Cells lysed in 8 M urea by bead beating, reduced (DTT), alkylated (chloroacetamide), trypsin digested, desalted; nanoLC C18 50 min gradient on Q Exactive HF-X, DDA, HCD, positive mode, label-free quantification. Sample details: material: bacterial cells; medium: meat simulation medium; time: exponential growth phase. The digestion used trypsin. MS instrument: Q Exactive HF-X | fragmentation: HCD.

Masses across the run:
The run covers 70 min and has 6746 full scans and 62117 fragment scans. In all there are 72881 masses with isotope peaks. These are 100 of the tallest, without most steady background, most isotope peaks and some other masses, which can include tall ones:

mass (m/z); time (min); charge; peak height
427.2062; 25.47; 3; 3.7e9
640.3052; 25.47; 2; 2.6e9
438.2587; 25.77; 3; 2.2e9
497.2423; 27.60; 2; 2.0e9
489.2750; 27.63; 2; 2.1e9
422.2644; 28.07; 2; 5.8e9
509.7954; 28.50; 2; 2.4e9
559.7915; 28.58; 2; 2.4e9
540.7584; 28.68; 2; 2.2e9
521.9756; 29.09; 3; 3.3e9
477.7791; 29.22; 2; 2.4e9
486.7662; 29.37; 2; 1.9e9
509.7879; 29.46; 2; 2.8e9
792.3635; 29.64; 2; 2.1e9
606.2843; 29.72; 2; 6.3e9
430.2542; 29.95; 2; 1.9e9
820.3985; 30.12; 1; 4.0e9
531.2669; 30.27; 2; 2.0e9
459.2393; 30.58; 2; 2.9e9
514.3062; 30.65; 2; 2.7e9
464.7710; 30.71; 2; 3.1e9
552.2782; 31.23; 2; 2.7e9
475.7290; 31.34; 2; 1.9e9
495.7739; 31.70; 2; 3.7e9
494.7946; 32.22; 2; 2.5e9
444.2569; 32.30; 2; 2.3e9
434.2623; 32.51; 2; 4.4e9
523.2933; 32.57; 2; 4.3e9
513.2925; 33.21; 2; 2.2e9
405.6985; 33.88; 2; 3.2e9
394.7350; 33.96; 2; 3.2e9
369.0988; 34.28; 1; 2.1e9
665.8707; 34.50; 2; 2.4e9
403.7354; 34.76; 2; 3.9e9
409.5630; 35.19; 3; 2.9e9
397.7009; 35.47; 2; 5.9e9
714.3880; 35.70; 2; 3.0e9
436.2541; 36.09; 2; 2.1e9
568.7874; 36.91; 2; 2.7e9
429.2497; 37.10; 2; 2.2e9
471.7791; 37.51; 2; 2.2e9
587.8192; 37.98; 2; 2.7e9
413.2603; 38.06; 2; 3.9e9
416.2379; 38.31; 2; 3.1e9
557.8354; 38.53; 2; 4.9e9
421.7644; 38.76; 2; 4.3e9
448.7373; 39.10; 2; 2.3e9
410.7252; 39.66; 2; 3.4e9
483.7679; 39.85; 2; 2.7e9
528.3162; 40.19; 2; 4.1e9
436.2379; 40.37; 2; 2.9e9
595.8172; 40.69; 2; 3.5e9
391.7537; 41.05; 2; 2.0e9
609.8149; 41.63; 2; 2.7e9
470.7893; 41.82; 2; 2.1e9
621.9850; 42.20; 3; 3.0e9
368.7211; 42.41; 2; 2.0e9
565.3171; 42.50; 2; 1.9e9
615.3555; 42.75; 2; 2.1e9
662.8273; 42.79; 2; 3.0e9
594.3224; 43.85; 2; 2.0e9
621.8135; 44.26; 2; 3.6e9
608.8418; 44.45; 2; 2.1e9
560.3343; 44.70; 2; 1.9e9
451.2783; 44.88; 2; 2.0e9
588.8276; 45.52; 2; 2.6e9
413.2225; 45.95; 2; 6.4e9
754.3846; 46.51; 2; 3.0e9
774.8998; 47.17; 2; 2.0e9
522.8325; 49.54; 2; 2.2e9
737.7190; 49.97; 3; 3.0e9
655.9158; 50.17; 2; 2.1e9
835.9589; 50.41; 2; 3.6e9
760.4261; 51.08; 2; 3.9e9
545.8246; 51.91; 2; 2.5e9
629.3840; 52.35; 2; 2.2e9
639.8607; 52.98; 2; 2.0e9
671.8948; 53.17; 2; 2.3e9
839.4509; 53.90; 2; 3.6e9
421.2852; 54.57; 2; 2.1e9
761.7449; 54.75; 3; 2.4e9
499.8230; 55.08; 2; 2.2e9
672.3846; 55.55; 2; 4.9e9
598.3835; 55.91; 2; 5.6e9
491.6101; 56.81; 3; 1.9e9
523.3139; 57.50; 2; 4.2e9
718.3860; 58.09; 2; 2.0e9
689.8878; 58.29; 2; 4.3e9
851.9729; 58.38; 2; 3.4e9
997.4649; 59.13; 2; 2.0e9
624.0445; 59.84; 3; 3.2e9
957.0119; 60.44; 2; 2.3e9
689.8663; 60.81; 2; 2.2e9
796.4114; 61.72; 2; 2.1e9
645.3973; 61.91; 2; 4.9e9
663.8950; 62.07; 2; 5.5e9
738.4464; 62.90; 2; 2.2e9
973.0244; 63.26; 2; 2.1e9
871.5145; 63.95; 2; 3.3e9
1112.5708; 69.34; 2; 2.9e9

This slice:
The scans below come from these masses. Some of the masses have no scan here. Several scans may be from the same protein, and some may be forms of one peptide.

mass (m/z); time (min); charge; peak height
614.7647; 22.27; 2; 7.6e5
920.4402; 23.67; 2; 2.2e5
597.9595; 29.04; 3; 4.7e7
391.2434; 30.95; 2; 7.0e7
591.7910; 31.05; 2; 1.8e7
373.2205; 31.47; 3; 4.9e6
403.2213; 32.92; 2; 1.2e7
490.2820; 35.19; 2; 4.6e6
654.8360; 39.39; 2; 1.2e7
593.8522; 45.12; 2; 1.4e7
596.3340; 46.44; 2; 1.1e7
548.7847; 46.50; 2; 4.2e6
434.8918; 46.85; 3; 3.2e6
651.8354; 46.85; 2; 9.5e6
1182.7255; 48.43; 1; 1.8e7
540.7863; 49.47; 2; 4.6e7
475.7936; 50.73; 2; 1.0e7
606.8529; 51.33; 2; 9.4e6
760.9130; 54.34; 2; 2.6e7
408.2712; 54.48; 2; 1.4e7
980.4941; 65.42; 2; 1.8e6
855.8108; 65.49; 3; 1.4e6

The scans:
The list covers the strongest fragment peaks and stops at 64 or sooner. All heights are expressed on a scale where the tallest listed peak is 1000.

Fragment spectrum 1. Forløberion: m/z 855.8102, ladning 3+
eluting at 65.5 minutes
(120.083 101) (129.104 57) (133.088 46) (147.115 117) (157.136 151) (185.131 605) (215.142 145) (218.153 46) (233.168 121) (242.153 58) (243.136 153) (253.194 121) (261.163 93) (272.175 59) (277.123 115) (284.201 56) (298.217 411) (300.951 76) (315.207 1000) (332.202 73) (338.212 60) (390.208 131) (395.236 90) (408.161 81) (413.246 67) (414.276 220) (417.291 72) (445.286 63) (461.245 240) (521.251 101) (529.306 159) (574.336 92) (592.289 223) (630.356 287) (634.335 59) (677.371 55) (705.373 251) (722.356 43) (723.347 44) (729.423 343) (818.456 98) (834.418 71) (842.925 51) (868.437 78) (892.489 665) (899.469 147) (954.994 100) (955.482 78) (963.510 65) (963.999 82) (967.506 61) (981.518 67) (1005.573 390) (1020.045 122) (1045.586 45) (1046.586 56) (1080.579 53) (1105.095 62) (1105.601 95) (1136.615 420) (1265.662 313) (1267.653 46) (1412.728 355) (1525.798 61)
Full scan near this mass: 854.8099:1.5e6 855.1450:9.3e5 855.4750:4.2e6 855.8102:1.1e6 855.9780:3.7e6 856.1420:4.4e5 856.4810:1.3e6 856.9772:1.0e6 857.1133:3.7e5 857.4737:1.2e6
Putative peptide: ELLGLLQLQLDLQDHYSELAPR via the M+1 peak [fairly confident]
Source protein: tRNA-dihydrouridine synthase (MX635_12340, A0AAW8RCL1)
Interpreted peaks: [(215.142, "a2"), (243.136, "b2"), (272.175, "y2"), (338.212, "b3-H2O"), (395.236, "b4-H2O"), (413.246, "b4"), (722.356, "y12^2"), (834.418, "y14-NH3^2"), (842.925, "y14^2"), (899.469, "y15^2"), (954.994, "y16-NH3^2"), (955.482, "y8-NH3"), (963.510, "y16^2"), (1020.045, "y17^2"), (1105.095, "y19^2"), (1105.601, "y19^2 isotope")]

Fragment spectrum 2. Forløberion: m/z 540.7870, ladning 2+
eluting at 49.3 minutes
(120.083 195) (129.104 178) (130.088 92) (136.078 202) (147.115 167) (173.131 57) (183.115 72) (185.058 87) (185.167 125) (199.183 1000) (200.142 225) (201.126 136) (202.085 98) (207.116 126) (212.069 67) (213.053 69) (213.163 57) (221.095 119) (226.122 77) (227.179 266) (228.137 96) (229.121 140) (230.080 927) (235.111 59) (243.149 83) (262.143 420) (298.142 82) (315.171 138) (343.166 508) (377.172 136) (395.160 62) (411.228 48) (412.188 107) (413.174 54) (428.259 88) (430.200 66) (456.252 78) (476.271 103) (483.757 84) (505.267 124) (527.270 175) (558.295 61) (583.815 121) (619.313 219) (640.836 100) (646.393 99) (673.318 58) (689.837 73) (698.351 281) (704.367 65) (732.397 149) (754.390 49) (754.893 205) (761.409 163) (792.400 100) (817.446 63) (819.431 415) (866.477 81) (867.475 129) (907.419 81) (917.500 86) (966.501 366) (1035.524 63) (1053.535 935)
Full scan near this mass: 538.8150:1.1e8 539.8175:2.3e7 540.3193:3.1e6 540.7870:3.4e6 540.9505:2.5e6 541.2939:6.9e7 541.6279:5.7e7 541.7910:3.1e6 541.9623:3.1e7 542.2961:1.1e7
Putative peptide: YGVDGIMIGR [fairly confident]
Source protein: tRNA-dihydrouridine synthase (MX635_12340, A0AAW8RCL1)
Interpreted peaks: [(136.078, "immonium Y"), (221.095, "b2"), (315.171, "y6-NH3^2"), (476.271, "y4"), (761.409, "y7"), (917.500, "y9")]

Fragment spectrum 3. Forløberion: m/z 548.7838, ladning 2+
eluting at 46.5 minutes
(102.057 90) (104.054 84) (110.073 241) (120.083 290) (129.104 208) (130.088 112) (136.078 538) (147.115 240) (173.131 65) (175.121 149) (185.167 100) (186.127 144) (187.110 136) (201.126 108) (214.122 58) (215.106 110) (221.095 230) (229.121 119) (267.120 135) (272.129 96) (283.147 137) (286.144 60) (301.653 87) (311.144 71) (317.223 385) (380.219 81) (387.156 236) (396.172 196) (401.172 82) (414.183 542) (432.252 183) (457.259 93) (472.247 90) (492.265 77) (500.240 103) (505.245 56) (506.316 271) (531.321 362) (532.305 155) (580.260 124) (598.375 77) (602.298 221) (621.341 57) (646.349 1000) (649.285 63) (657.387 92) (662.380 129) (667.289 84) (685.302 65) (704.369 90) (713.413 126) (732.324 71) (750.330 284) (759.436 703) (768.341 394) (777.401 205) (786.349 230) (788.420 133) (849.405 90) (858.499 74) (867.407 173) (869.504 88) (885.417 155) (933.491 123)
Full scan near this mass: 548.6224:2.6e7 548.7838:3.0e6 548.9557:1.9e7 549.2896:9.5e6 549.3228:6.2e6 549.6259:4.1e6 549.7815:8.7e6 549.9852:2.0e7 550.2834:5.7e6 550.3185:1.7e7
Relative to scan 2, the neutral mass is about 15.99 Da heavier. Shared peaks include that scan's b2. Moved by the same mass: that scan's y4 to 492.265, y7 to 777.401, y9 to 933.491.
Putative peptide: YGVDGIM(+15.99)IGR [fairly confident]
Source protein: tRNA-dihydrouridine synthase (MX635_12340, A0AAW8RCL1)
Interpreted peaks: [(104.054, "immonium M"), (136.078, "immonium Y"), (175.121, "y1"), (221.095, "b2"), (492.265, "y4"), (598.375, "y6-CH4SO"), (662.380, "y6"), (777.401, "y7"), (933.491, "y9")]

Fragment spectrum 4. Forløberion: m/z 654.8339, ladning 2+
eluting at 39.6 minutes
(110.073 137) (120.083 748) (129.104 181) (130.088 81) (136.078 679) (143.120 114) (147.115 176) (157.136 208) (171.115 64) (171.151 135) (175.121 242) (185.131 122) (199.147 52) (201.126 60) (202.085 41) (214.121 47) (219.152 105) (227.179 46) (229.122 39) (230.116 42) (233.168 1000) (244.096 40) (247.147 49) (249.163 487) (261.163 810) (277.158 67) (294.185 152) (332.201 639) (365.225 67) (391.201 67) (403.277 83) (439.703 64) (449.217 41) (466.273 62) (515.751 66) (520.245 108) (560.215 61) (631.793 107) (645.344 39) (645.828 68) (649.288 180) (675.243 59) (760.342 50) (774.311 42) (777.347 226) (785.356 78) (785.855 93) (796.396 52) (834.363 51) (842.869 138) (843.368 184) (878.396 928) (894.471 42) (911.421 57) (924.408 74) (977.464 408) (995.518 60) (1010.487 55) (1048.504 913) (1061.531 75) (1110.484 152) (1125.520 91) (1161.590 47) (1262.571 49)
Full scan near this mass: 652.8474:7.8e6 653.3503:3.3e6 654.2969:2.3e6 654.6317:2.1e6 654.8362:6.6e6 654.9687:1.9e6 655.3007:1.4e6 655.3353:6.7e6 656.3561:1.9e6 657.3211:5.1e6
Putative peptide: FLAVTQEETDR [confident]
Source protein: histidine kinase (walK, A0A5E9H107)
Interpreted peaks: [(120.083, "immonium F"), (143.120, "int(AV-CO)"), (157.136, "int(LA-CO)"), (171.115, "int(AV)"), (175.121, "y1"), (185.131, "int(LA)"), (201.126, "int(VT)"), (230.116, "int(TQ)"), (233.168, "a2"), (261.163, "b2"), (332.201, "b3"), (391.201, "y3"), (439.703, "y7^2"), (515.751, "y9-H2O^2"), (520.245, "y4"), (645.828, "prec-H2O^2"), (649.288, "y5"), (777.347, "y6"), (878.396, "y7"), (977.464, "y8"), (1048.504, "y9"), (1161.590, "y10")]

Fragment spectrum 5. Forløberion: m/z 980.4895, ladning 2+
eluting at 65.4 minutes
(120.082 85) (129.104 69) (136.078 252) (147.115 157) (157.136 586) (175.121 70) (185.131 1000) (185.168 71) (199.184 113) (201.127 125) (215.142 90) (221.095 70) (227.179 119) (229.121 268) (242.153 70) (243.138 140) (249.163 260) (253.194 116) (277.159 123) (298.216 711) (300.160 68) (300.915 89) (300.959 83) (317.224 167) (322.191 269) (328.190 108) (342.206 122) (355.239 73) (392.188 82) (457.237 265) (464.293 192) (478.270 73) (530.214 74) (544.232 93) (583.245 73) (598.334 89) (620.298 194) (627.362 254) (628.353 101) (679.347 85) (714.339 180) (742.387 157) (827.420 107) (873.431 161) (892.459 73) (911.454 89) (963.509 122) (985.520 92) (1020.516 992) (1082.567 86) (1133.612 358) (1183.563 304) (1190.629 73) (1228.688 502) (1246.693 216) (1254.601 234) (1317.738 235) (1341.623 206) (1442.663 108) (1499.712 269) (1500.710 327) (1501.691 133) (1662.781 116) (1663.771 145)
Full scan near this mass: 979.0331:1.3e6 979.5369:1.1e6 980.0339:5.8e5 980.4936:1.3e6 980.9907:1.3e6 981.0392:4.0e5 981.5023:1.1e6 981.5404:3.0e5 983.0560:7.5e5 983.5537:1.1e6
Putative peptide: AILYGTSAYFMDYFGLK [fairly confident]
Source protein: Segregation and condensation protein B (scpB, A0A7Z8G3L8)
Interpreted peaks: [(120.082, "immonium F"), (129.104, "y1-H2O"), (136.078, "immonium Y"), (147.115, "y1"), (157.136, "a2"), (185.131, "b2"), (199.184, "int(IL-CO)"), (221.095, "int(YG)"), (227.179, "int(IL)"), (249.163, "int(LY-CO)"), (277.159, "int(LY)"), (298.216, "b3"), (317.224, "y3"), (464.293, "y4"), (627.362, "y5"), (742.387, "y6"), (873.431, "y7"), (1183.563, "y9"), (1254.601, "y10"), (1341.623, "y11"), (1499.712, "y13"), (1500.710, "y13 isotope"), (1662.781, "y14"), (1663.771, "y14 isotope")]
Likely also present: IEGEDVALIGANVLEDFR (2+, m/z 980.51): y1 175.121, b2 243.138, b3 300.160, y2 322.191, b5 544.232, y5 679.347, b7 714.339, y7 892.459, y8 963.509, y10 1133.612, y11 1246.693, y12 1317.738

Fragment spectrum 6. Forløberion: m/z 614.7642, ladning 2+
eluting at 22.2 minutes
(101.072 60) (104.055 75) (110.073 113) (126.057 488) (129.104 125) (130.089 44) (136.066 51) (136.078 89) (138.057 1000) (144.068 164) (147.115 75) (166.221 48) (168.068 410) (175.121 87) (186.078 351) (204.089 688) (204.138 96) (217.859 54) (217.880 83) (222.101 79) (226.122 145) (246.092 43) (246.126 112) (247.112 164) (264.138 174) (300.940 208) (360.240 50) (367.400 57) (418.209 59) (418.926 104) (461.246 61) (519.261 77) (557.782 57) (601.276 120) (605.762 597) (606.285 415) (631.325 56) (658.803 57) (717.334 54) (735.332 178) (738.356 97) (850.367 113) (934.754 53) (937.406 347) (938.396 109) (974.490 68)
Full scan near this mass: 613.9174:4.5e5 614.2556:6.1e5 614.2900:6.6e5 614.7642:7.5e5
Putative peptide: QYSDESTNER [fairly confident]
Source protein: histidine kinase (walK, A0A5E9H107)
Interpreted peaks: [(101.072, "a1"), (136.078, "immonium Y"), (175.121, "y1"), (264.138, "a2"), (418.209, "y3"), (519.261, "y4"), (605.762, "prec-H2O^2"), (606.285, "y5"), (717.334, "y6-H2O"), (735.332, "y6"), (850.367, "y7"), (937.406, "y8")]

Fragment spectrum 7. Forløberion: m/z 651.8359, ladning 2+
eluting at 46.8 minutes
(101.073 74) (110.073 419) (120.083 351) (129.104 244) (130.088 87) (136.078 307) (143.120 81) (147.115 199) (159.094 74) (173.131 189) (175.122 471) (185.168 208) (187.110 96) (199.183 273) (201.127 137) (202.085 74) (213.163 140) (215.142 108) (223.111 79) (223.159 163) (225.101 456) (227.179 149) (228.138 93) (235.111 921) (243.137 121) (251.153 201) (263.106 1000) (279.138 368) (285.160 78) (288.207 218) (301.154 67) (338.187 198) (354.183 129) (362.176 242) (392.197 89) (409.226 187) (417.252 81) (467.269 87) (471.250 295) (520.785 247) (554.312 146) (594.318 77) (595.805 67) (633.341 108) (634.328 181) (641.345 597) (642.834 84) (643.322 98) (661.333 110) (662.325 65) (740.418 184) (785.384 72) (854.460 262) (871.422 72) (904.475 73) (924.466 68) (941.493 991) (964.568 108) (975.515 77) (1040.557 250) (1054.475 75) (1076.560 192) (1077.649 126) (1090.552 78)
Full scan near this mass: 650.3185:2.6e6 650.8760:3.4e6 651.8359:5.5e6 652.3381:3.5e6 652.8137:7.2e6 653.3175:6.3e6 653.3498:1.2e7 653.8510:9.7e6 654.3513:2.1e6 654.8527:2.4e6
Putative peptide: DFVSNVSHELR [confident]
Source protein: histidine kinase (walK, A0A5E9H107)
Interpreted peaks: [(110.073, "immonium H"), (120.083, "immonium F"), (175.122, "y1"), (187.110, "int(VS)"), (202.085, "int(SN)"), (215.142, "int(EL-CO)"), (225.101, "int(SH)"), (235.111, "a2"), (243.137, "int(EL)"), (263.106, "b2"), (288.207, "y2"), (301.154, "int(VSN)"), (362.176, "b3"), (417.252, "y3"), (471.250, "y8^2"), (520.785, "y9^2"), (554.312, "y4"), (594.318, "y10^2"), (634.328, "a6"), (641.345, "y5"), (642.834, "prec-H2O^2"), (643.322, "prec-NH3^2"), (662.325, "b6"), (740.418, "y6"), (854.460, "y7"), (924.466, "y8-NH3"), (941.493, "y8"), (1040.557, "y9")]

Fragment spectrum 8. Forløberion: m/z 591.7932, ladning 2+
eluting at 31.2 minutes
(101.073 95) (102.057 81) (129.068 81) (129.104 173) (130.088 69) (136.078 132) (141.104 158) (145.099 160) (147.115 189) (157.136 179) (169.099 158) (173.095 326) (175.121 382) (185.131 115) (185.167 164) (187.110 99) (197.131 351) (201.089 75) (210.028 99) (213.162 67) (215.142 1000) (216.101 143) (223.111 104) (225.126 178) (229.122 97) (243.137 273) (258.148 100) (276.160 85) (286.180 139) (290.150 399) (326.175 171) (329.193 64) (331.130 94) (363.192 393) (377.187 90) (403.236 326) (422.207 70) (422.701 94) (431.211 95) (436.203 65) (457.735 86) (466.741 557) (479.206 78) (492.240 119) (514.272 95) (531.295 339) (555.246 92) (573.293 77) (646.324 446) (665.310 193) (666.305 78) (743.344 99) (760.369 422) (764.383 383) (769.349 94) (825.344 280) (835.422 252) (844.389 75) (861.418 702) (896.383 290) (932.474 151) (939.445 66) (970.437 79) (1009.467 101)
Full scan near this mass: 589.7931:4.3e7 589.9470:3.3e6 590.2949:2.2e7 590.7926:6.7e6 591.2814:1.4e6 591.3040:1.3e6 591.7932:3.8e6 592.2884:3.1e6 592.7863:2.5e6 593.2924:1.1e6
Putative peptide: YSPAGGTITC(+57.02)R [confident]
Source protein: histidine kinase (walK, A0A5E9H107)
Interpreted peaks: [(136.078, "immonium Y"), (175.121, "y1"), (223.111, "a2"), (436.203, "y3"), (457.735, "y9-H2O^2"), (466.741, "y9^2"), (764.383, "y7"), (835.422, "y8"), (932.474, "y9")]

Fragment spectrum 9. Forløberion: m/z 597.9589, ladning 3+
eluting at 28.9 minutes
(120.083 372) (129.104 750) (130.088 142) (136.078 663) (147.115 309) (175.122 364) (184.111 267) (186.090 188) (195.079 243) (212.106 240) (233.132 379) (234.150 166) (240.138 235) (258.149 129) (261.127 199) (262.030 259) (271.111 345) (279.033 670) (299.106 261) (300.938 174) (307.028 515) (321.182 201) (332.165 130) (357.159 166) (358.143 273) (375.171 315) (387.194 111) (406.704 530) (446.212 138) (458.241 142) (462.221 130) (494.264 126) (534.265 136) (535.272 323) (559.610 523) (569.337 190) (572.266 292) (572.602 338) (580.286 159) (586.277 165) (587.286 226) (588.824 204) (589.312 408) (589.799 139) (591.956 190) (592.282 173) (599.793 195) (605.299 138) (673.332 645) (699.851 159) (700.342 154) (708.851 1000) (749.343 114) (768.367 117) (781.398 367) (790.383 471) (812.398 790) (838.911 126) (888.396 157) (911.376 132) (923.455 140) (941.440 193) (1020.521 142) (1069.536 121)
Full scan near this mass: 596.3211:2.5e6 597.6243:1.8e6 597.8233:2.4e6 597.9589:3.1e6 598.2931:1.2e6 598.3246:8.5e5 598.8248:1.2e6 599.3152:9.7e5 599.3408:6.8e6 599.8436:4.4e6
Putative peptide: NPYAFEKEPQEHSSK via the M+1 peak [confident]
Source protein: tRNA-dihydrouridine synthase (MX635_12340, A0AAW8RCL1)
Interpreted peaks: [(120.083, "immonium F"), (129.104, "y1-H2O"), (130.088, "y1-NH3"), (136.078, "immonium Y"), (147.115, "y1"), (184.111, "a2"), (195.079, "b2-NH3"), (212.106, "b2"), (233.132, "int(PY-CO)"), (234.150, "y2"), (240.138, "int(EK-H2O)"), (258.149, "int(EK)"), (261.127, "int(PY)"), (321.182, "y3"), (332.165, "int(PYA)"), (357.159, "b3-H2O"), (358.143, "b3-NH3"), (375.171, "b3"), (387.194, "int(EKE)"), (406.704, "y7^2"), (446.212, "b4"), (458.241, "y4"), (462.221, "y8-H2O^2"), (534.265, "int(FEKE)"), (535.272, "y9^2"), (559.610, "y14^3"), (587.286, "y5"), (591.956, "prec-NH3^3"), (599.793, "y10^2"), (673.332, "y11^2"), (699.851, "y12-H2O^2"), (700.342, "y12-NH3^2"), (708.851, "y12^2"), (790.383, "y13^2"), (812.398, "y7"), (838.911, "y14^2"), (941.440, "y8"), (1069.536, "y9")]

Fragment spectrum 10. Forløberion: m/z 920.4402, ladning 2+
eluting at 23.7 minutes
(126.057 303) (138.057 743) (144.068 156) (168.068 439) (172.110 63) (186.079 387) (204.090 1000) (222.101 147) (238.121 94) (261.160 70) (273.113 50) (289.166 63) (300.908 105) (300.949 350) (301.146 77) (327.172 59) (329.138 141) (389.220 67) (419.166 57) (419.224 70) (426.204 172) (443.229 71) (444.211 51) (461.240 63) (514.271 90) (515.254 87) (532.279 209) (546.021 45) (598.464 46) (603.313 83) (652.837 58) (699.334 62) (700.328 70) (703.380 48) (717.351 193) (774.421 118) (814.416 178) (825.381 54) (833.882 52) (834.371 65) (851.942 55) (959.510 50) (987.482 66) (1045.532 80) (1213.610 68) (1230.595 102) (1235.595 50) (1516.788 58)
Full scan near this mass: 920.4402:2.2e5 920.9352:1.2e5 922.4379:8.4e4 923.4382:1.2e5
Putative peptide: unidentified

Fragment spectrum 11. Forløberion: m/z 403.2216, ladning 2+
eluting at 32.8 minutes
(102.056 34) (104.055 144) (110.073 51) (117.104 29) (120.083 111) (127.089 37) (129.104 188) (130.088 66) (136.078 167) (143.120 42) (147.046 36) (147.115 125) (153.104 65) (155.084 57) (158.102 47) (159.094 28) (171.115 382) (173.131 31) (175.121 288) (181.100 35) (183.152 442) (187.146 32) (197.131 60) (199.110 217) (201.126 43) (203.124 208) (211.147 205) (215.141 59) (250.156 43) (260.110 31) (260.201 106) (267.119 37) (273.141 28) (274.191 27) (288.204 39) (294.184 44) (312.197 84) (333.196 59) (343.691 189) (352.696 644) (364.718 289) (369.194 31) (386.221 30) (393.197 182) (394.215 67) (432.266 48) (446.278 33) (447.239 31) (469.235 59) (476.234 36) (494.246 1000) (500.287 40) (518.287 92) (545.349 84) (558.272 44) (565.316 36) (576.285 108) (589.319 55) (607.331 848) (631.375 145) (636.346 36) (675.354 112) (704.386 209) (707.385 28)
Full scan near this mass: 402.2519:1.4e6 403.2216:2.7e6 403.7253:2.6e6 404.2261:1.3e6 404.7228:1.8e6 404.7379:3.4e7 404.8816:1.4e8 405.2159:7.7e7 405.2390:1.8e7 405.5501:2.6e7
Putative peptide: TPLTSMR [confident]
Source protein: histidine kinase (walK, A0A5E9H107)
Interpreted peaks: [(104.055, "immonium M"), (171.115, "a2"), (175.121, "y1"), (181.100, "b2-H2O"), (183.152, "int(PL-CO)"), (187.146, "int(LT-CO)"), (197.131, "int(LT-H2O)"), (199.110, "b2"), (211.147, "int(PL)"), (215.141, "int(LT)"), (294.184, "b3-H2O"), (312.197, "b3"), (343.691, "y6-H2O^2"), (352.696, "y6^2"), (393.197, "y3"), (394.215, "prec-H2O^2"), (476.234, "y4-H2O"), (494.246, "y4"), (589.319, "y5-H2O"), (607.331, "y5"), (704.386, "y6")]

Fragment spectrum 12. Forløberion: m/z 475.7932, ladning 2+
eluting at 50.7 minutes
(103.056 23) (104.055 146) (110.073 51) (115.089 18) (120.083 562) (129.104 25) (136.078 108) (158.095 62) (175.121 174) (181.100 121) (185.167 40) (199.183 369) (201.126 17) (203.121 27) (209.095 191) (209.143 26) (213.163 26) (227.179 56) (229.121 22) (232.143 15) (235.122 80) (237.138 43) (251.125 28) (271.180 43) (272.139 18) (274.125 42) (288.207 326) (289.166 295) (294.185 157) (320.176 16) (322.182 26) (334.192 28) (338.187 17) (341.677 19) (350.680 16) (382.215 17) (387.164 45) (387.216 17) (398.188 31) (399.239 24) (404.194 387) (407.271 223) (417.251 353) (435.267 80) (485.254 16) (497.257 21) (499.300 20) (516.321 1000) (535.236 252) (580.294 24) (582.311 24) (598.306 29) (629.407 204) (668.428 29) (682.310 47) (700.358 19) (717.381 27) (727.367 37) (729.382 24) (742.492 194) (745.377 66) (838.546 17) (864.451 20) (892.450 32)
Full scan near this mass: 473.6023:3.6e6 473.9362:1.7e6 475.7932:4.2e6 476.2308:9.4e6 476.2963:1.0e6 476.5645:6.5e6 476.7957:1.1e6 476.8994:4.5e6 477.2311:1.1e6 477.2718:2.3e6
Putative peptide: unidentified

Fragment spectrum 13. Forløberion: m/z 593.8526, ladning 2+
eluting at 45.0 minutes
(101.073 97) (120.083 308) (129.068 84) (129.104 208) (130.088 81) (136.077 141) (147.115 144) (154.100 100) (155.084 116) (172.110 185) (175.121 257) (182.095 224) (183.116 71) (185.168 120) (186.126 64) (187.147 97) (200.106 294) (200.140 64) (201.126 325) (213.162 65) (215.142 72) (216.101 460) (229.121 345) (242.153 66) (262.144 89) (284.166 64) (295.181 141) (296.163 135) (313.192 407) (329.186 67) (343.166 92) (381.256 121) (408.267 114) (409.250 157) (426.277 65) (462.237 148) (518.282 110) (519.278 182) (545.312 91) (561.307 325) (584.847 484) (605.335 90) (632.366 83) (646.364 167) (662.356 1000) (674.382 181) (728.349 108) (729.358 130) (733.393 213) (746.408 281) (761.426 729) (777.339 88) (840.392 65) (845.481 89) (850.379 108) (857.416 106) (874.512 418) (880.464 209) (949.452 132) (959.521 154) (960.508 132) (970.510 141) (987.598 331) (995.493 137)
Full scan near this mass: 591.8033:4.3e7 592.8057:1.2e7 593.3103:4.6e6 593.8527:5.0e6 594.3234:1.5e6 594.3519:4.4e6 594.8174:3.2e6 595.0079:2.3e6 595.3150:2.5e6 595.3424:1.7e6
Putative peptide: QALLVGSEITR [confident]
Source protein: histidine kinase (walK, A0A5E9H107)
Interpreted peaks: [(101.073, "a1"), (172.110, "a2"), (175.121, "y1"), (182.095, "b2-H2O"), (185.168, "int(LV-CO)"), (187.147, "int(IT-CO)"), (200.106, "b2"), (213.162, "int(LV)"), (215.142, "int(IT)"), (295.181, "b3-H2O"), (296.163, "b3-NH3"), (313.192, "b3"), (408.267, "b4-H2O"), (409.250, "b4-NH3"), (426.277, "b4"), (584.847, "prec-H2O^2"), (605.335, "y5"), (662.356, "y6"), (761.426, "y7"), (874.512, "y8"), (987.598, "y9")]

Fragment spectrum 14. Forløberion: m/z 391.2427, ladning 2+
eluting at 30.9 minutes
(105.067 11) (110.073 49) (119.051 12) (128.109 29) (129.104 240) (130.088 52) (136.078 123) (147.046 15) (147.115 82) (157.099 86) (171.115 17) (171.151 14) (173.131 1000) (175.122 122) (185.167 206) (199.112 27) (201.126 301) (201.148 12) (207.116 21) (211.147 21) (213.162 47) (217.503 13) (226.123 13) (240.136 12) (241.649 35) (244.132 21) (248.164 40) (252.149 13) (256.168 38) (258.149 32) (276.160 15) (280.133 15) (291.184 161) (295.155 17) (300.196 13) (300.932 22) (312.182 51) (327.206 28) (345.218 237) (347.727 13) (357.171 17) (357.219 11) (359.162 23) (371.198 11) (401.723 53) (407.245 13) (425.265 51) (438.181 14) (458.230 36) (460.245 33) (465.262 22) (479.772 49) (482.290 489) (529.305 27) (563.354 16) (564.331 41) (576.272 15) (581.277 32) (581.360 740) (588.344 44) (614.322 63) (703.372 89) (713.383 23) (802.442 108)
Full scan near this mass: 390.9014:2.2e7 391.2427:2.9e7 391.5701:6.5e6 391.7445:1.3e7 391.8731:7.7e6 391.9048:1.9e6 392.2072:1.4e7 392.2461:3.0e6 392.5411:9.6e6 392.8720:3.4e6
Putative peptide: SIVGLHR [confident]
Source protein: tRNA-dihydrouridine synthase (MX635_12340, A0AAW8RCL1)
Interpreted peaks: [(110.073, "immonium H"), (129.104, "int(VG-CO)"), (157.099, "int(VG)"), (171.115, "int(GL)"), (173.131, "a2"), (175.122, "y1"), (201.126, "b2"), (241.649, "y4^2"), (291.184, "y5^2"), (295.155, "y2-NH3"), (300.196, "b3"), (312.182, "y2"), (347.727, "y6^2"), (357.219, "b4"), (407.245, "int(VGLH)"), (425.265, "y3"), (465.262, "y4-NH3"), (482.290, "y4"), (564.331, "y5-NH3"), (581.360, "y5")]
Likely also present: IVGVVDKDPTK (3+, m/z 390.90): y1 147.115, b2 213.162, y2 248.164, y3 345.218, y4 460.245, y5 588.344, y6 703.372, y7 802.442

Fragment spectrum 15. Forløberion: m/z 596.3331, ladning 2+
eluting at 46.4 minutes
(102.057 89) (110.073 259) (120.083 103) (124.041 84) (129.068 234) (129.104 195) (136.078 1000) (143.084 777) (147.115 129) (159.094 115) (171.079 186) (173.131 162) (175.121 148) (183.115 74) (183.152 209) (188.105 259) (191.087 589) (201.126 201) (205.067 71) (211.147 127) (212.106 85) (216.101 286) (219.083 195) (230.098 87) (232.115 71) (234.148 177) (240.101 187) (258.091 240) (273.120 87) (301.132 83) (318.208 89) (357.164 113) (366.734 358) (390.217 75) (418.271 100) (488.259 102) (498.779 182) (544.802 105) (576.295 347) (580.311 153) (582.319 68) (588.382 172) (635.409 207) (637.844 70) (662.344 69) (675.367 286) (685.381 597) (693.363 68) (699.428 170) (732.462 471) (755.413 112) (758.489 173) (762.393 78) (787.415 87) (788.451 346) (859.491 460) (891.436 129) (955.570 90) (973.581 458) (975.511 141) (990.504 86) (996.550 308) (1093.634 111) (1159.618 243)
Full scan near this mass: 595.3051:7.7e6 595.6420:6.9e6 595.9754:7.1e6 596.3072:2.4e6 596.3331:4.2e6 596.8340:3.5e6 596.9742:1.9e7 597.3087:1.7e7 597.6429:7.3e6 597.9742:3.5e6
Putative peptide: SMGGTGLGLAISK [fairly confident]; else AM(+15.99)GGTGLGLAISK [doubtful]
Another sequence also explains some of the peaks.
Source protein: histidine kinase (walK, A0A5E9H107)
Interpreted peaks for the leading candidate: [(129.104, "y1-H2O"), (147.115, "y1"), (191.087, "a2"), (219.083, "b2"), (234.148, "y2"), (258.091, "b3-H2O"), (418.271, "y4"), (588.382, "y6"), (758.489, "y8"), (955.570, "y11-H2O"), (973.581, "y11")]

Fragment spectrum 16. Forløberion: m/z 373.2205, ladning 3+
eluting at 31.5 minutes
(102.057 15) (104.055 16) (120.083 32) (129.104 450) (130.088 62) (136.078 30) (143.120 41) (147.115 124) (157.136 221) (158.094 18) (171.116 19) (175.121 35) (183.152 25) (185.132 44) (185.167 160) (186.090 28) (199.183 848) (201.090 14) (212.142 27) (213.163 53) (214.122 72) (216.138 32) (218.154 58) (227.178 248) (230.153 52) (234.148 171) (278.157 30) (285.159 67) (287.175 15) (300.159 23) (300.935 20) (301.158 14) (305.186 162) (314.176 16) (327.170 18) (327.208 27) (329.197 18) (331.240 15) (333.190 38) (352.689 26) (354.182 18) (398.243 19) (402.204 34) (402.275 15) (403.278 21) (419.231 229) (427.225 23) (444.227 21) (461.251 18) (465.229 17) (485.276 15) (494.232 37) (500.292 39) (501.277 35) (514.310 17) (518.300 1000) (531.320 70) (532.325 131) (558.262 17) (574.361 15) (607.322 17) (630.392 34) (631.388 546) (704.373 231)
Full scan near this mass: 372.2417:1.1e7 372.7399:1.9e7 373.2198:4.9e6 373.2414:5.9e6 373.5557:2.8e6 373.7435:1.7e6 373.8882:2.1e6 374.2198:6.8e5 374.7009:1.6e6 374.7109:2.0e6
Putative peptide: AITKPISEMK [fairly confident]
Source protein: histidine kinase (walK, A0A5E9H107)
Interpreted peaks: [(102.057, "immonium E"), (104.055, "immonium M"), (129.104, "y1-H2O"), (130.088, "y1-NH3"), (147.115, "y1"), (157.136, "a2"), (185.132, "b2"), (278.157, "y2"), (352.689, "y6^2"), (494.232, "y4"), (607.322, "y5"), (704.373, "y6")]

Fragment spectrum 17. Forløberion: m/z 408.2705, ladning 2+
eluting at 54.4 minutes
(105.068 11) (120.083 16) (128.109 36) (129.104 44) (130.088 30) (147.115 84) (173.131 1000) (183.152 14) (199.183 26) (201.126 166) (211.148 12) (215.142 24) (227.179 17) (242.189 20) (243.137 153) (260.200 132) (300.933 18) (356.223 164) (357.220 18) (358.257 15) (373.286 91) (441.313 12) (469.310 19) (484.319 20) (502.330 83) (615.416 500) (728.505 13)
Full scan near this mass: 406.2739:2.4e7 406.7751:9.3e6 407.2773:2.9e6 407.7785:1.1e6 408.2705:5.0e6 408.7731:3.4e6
Putative peptide: SILEILK [confident]
Source protein: histidine kinase (walK, A0A5E9H107)
Interpreted peaks: [(129.104, "y1-H2O"), (130.088, "y1-NH3"), (147.115, "y1"), (173.131, "a2"), (199.183, "int(IL-CO)"), (201.126, "b2"), (215.142, "int(LE-CO)"), (227.179, "int(IL)"), (242.189, "y2-H2O"), (243.137, "int(LE)"), (260.200, "y2"), (356.223, "int(ILE)"), (373.286, "y3"), (469.310, "int(ILEI)"), (484.319, "y4-H2O"), (502.330, "y4"), (615.416, "y5"), (728.505, "y6")]

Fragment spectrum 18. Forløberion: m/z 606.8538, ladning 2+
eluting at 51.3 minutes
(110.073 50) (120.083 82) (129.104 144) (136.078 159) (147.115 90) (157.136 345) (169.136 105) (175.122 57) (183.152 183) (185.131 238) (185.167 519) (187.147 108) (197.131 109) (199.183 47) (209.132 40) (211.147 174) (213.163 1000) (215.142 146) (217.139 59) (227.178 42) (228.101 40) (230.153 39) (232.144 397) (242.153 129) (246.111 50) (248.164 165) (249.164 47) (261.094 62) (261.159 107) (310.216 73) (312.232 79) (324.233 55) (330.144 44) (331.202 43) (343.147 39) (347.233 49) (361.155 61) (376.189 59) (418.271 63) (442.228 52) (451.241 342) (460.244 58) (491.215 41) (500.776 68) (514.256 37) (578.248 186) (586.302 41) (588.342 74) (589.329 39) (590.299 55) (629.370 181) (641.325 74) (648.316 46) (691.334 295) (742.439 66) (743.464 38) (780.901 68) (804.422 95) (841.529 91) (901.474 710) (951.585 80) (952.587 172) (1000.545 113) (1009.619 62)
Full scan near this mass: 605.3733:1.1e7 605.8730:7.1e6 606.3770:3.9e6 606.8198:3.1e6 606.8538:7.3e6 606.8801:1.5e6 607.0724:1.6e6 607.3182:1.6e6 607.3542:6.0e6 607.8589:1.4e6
Putative peptide: LVVPIISDDNK [confident]
Source protein: histidine kinase (walK, A0A5E9H107)
Interpreted peaks: [(129.104, "y1-H2O"), (147.115, "y1"), (169.136, "int(VP-CO)"), (183.152, "int(PI-CO)"), (185.167, "a2"), (197.131, "int(VP)"), (199.183, "int(II-CO)"), (211.147, "int(PI)"), (213.163, "b2"), (227.178, "int(II)"), (261.159, "y2"), (310.216, "int(VPI)"), (312.232, "b3"), (324.233, "int(PII)"), (376.189, "y3"), (451.241, "y8^2"), (491.215, "y4"), (500.776, "y9^2"), (578.248, "y5"), (641.325, "int(PIISDD)"), (691.334, "y6"), (804.422, "y7"), (901.474, "y8"), (1000.545, "y9")]

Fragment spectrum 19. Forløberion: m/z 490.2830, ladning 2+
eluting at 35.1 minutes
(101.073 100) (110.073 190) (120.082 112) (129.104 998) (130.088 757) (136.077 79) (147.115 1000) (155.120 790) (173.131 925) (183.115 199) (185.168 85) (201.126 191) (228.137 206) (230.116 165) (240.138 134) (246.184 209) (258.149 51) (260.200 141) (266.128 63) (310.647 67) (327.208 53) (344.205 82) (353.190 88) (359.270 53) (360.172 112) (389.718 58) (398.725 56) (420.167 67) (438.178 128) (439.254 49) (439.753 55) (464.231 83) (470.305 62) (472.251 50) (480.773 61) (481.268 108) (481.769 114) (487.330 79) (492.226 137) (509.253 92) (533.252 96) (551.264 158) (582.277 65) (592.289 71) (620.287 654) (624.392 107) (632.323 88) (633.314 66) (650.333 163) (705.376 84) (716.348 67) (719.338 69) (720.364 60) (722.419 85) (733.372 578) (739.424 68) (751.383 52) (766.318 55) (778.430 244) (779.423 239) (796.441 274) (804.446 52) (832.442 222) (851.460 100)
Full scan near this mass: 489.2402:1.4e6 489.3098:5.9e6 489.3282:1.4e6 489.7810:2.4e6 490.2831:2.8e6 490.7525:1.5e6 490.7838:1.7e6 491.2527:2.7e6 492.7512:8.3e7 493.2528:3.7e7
Putative peptide: KEYADLIK [confident]
Source protein: Segregation and condensation protein B (scpB, A0A7Z8G3L8)
Interpreted peaks: [(129.104, "y1-H2O"), (130.088, "y1-NH3"), (136.077, "immonium Y"), (147.115, "y1"), (240.138, "b2-H2O"), (258.149, "b2"), (260.200, "y2"), (470.305, "y4-H2O"), (481.769, "prec-NH3^2"), (720.364, "b6"), (722.419, "y6"), (851.460, "y7")]

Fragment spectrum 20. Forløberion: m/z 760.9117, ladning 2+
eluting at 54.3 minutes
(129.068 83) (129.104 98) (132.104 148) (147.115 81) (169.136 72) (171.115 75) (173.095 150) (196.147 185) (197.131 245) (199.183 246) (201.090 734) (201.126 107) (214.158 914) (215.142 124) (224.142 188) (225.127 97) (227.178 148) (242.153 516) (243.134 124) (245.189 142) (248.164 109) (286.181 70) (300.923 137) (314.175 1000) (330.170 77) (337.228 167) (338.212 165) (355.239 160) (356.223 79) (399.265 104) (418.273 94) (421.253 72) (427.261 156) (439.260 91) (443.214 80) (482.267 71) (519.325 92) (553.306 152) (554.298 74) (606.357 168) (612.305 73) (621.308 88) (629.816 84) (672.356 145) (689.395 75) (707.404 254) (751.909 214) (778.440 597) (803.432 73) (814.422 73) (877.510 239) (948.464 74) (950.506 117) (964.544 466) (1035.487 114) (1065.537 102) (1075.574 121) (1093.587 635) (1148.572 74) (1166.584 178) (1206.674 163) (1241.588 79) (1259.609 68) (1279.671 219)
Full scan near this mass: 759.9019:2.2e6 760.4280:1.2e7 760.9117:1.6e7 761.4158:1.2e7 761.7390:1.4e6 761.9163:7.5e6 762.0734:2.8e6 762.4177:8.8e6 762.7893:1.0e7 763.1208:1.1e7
Putative peptide: QILTDFNKNDSLI [confident]
Source protein: tRNA-dihydrouridine synthase (MX635_12340, A0AAW8RCL1)
Interpreted peaks: [(132.104, "y1"), (214.158, "a2"), (224.142, "b2-H2O"), (225.127, "b2-NH3"), (227.178, "y2-H2O"), (242.153, "b2"), (245.189, "y2"), (330.170, "int(LTD)"), (337.228, "b3-H2O"), (338.212, "b3-NH3"), (355.239, "b3"), (439.260, "b4-NH3"), (553.306, "b5-H2O"), (629.816, "b11-H2O^2"), (689.395, "y6"), (751.909, "prec-H2O^2"), (803.432, "y7"), (814.422, "b7-H2O"), (950.506, "y8"), (1065.537, "y9"), (1148.572, "y10-H2O"), (1166.584, "y10"), (1259.609, "b11-NH3"), (1279.671, "y11")]
Likely also present: AELIESVATSTGLTK (2+, m/z 760.43): y1 147.115, b2 201.090, y2 248.164, b3 314.175, y4 418.273, b4 427.261, y5 519.325, y6 606.357, y7 707.404, y8 778.440, y9 877.510, y10 964.544, y11 1093.587, y12 1206.674

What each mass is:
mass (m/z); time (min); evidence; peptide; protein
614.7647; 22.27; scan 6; QYSDESTNER; walK
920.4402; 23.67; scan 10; unassigned; -
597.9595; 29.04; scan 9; NPYAFEKEPQEHSSK via the M+1 peak; tRNA-dihydrouridine synthase (A0AAW8RCL1)
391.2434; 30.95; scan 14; SIVGLHR; tRNA-dihydrouridine synthase (A0AAW8RCL1)
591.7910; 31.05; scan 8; YSPAGGTITC(+57.02)R; walK
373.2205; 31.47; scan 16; AITKPISEMK; walK
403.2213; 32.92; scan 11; TPLTSMR; walK
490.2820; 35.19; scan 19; KEYADLIK; scpB
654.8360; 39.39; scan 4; FLAVTQEETDR; walK
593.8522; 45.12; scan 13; QALLVGSEITR; walK
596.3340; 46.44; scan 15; SMGGTGLGLAISK; walK
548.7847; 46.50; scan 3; YGVDGIM(+15.99)IGR; tRNA-dihydrouridine synthase (A0AAW8RCL1)
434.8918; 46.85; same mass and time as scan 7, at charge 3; DFVSNVSHELR; walK
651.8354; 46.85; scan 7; DFVSNVSHELR; walK
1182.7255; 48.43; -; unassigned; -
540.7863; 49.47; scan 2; YGVDGIMIGR; tRNA-dihydrouridine synthase (A0AAW8RCL1)
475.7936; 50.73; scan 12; unassigned; -
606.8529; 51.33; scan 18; LVVPIISDDNK; walK
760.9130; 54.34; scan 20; QILTDFNKNDSLI; tRNA-dihydrouridine synthase (A0AAW8RCL1)
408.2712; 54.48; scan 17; SILEILK; walK
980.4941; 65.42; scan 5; AILYGTSAYFMDYFGLK; scpB
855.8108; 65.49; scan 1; ELLGLLQLQLDLQDHYSELAPR via the M+1 peak; tRNA-dihydrouridine synthase (A0AAW8RCL1)

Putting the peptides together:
- Scans 1, 2, 3, 9, 14 and 20: 5 peptides of tRNA-dihydrouridine synthase (MX635_12340, A0AAW8RCL1). These scans cover residues 224-233, 238-281 and 311-323 of its 323 residues.
- Scans 4, 6, 7, 8, 11, 13, 15, 16, 17 and 18: 10 peptides of histidine kinase (walK, A0A5E9H107). These scans cover residues 123-143, 147-157, 203-212, 305-311, 377-394, 414-424, 511-521 and 562-574 of its 611 residues.
- Scans 5 and 19: 2 peptides of Segregation and condensation protein B (scpB, A0A7Z8G3L8). These scans cover residues 69-76 and 142-158 of its 195 residues.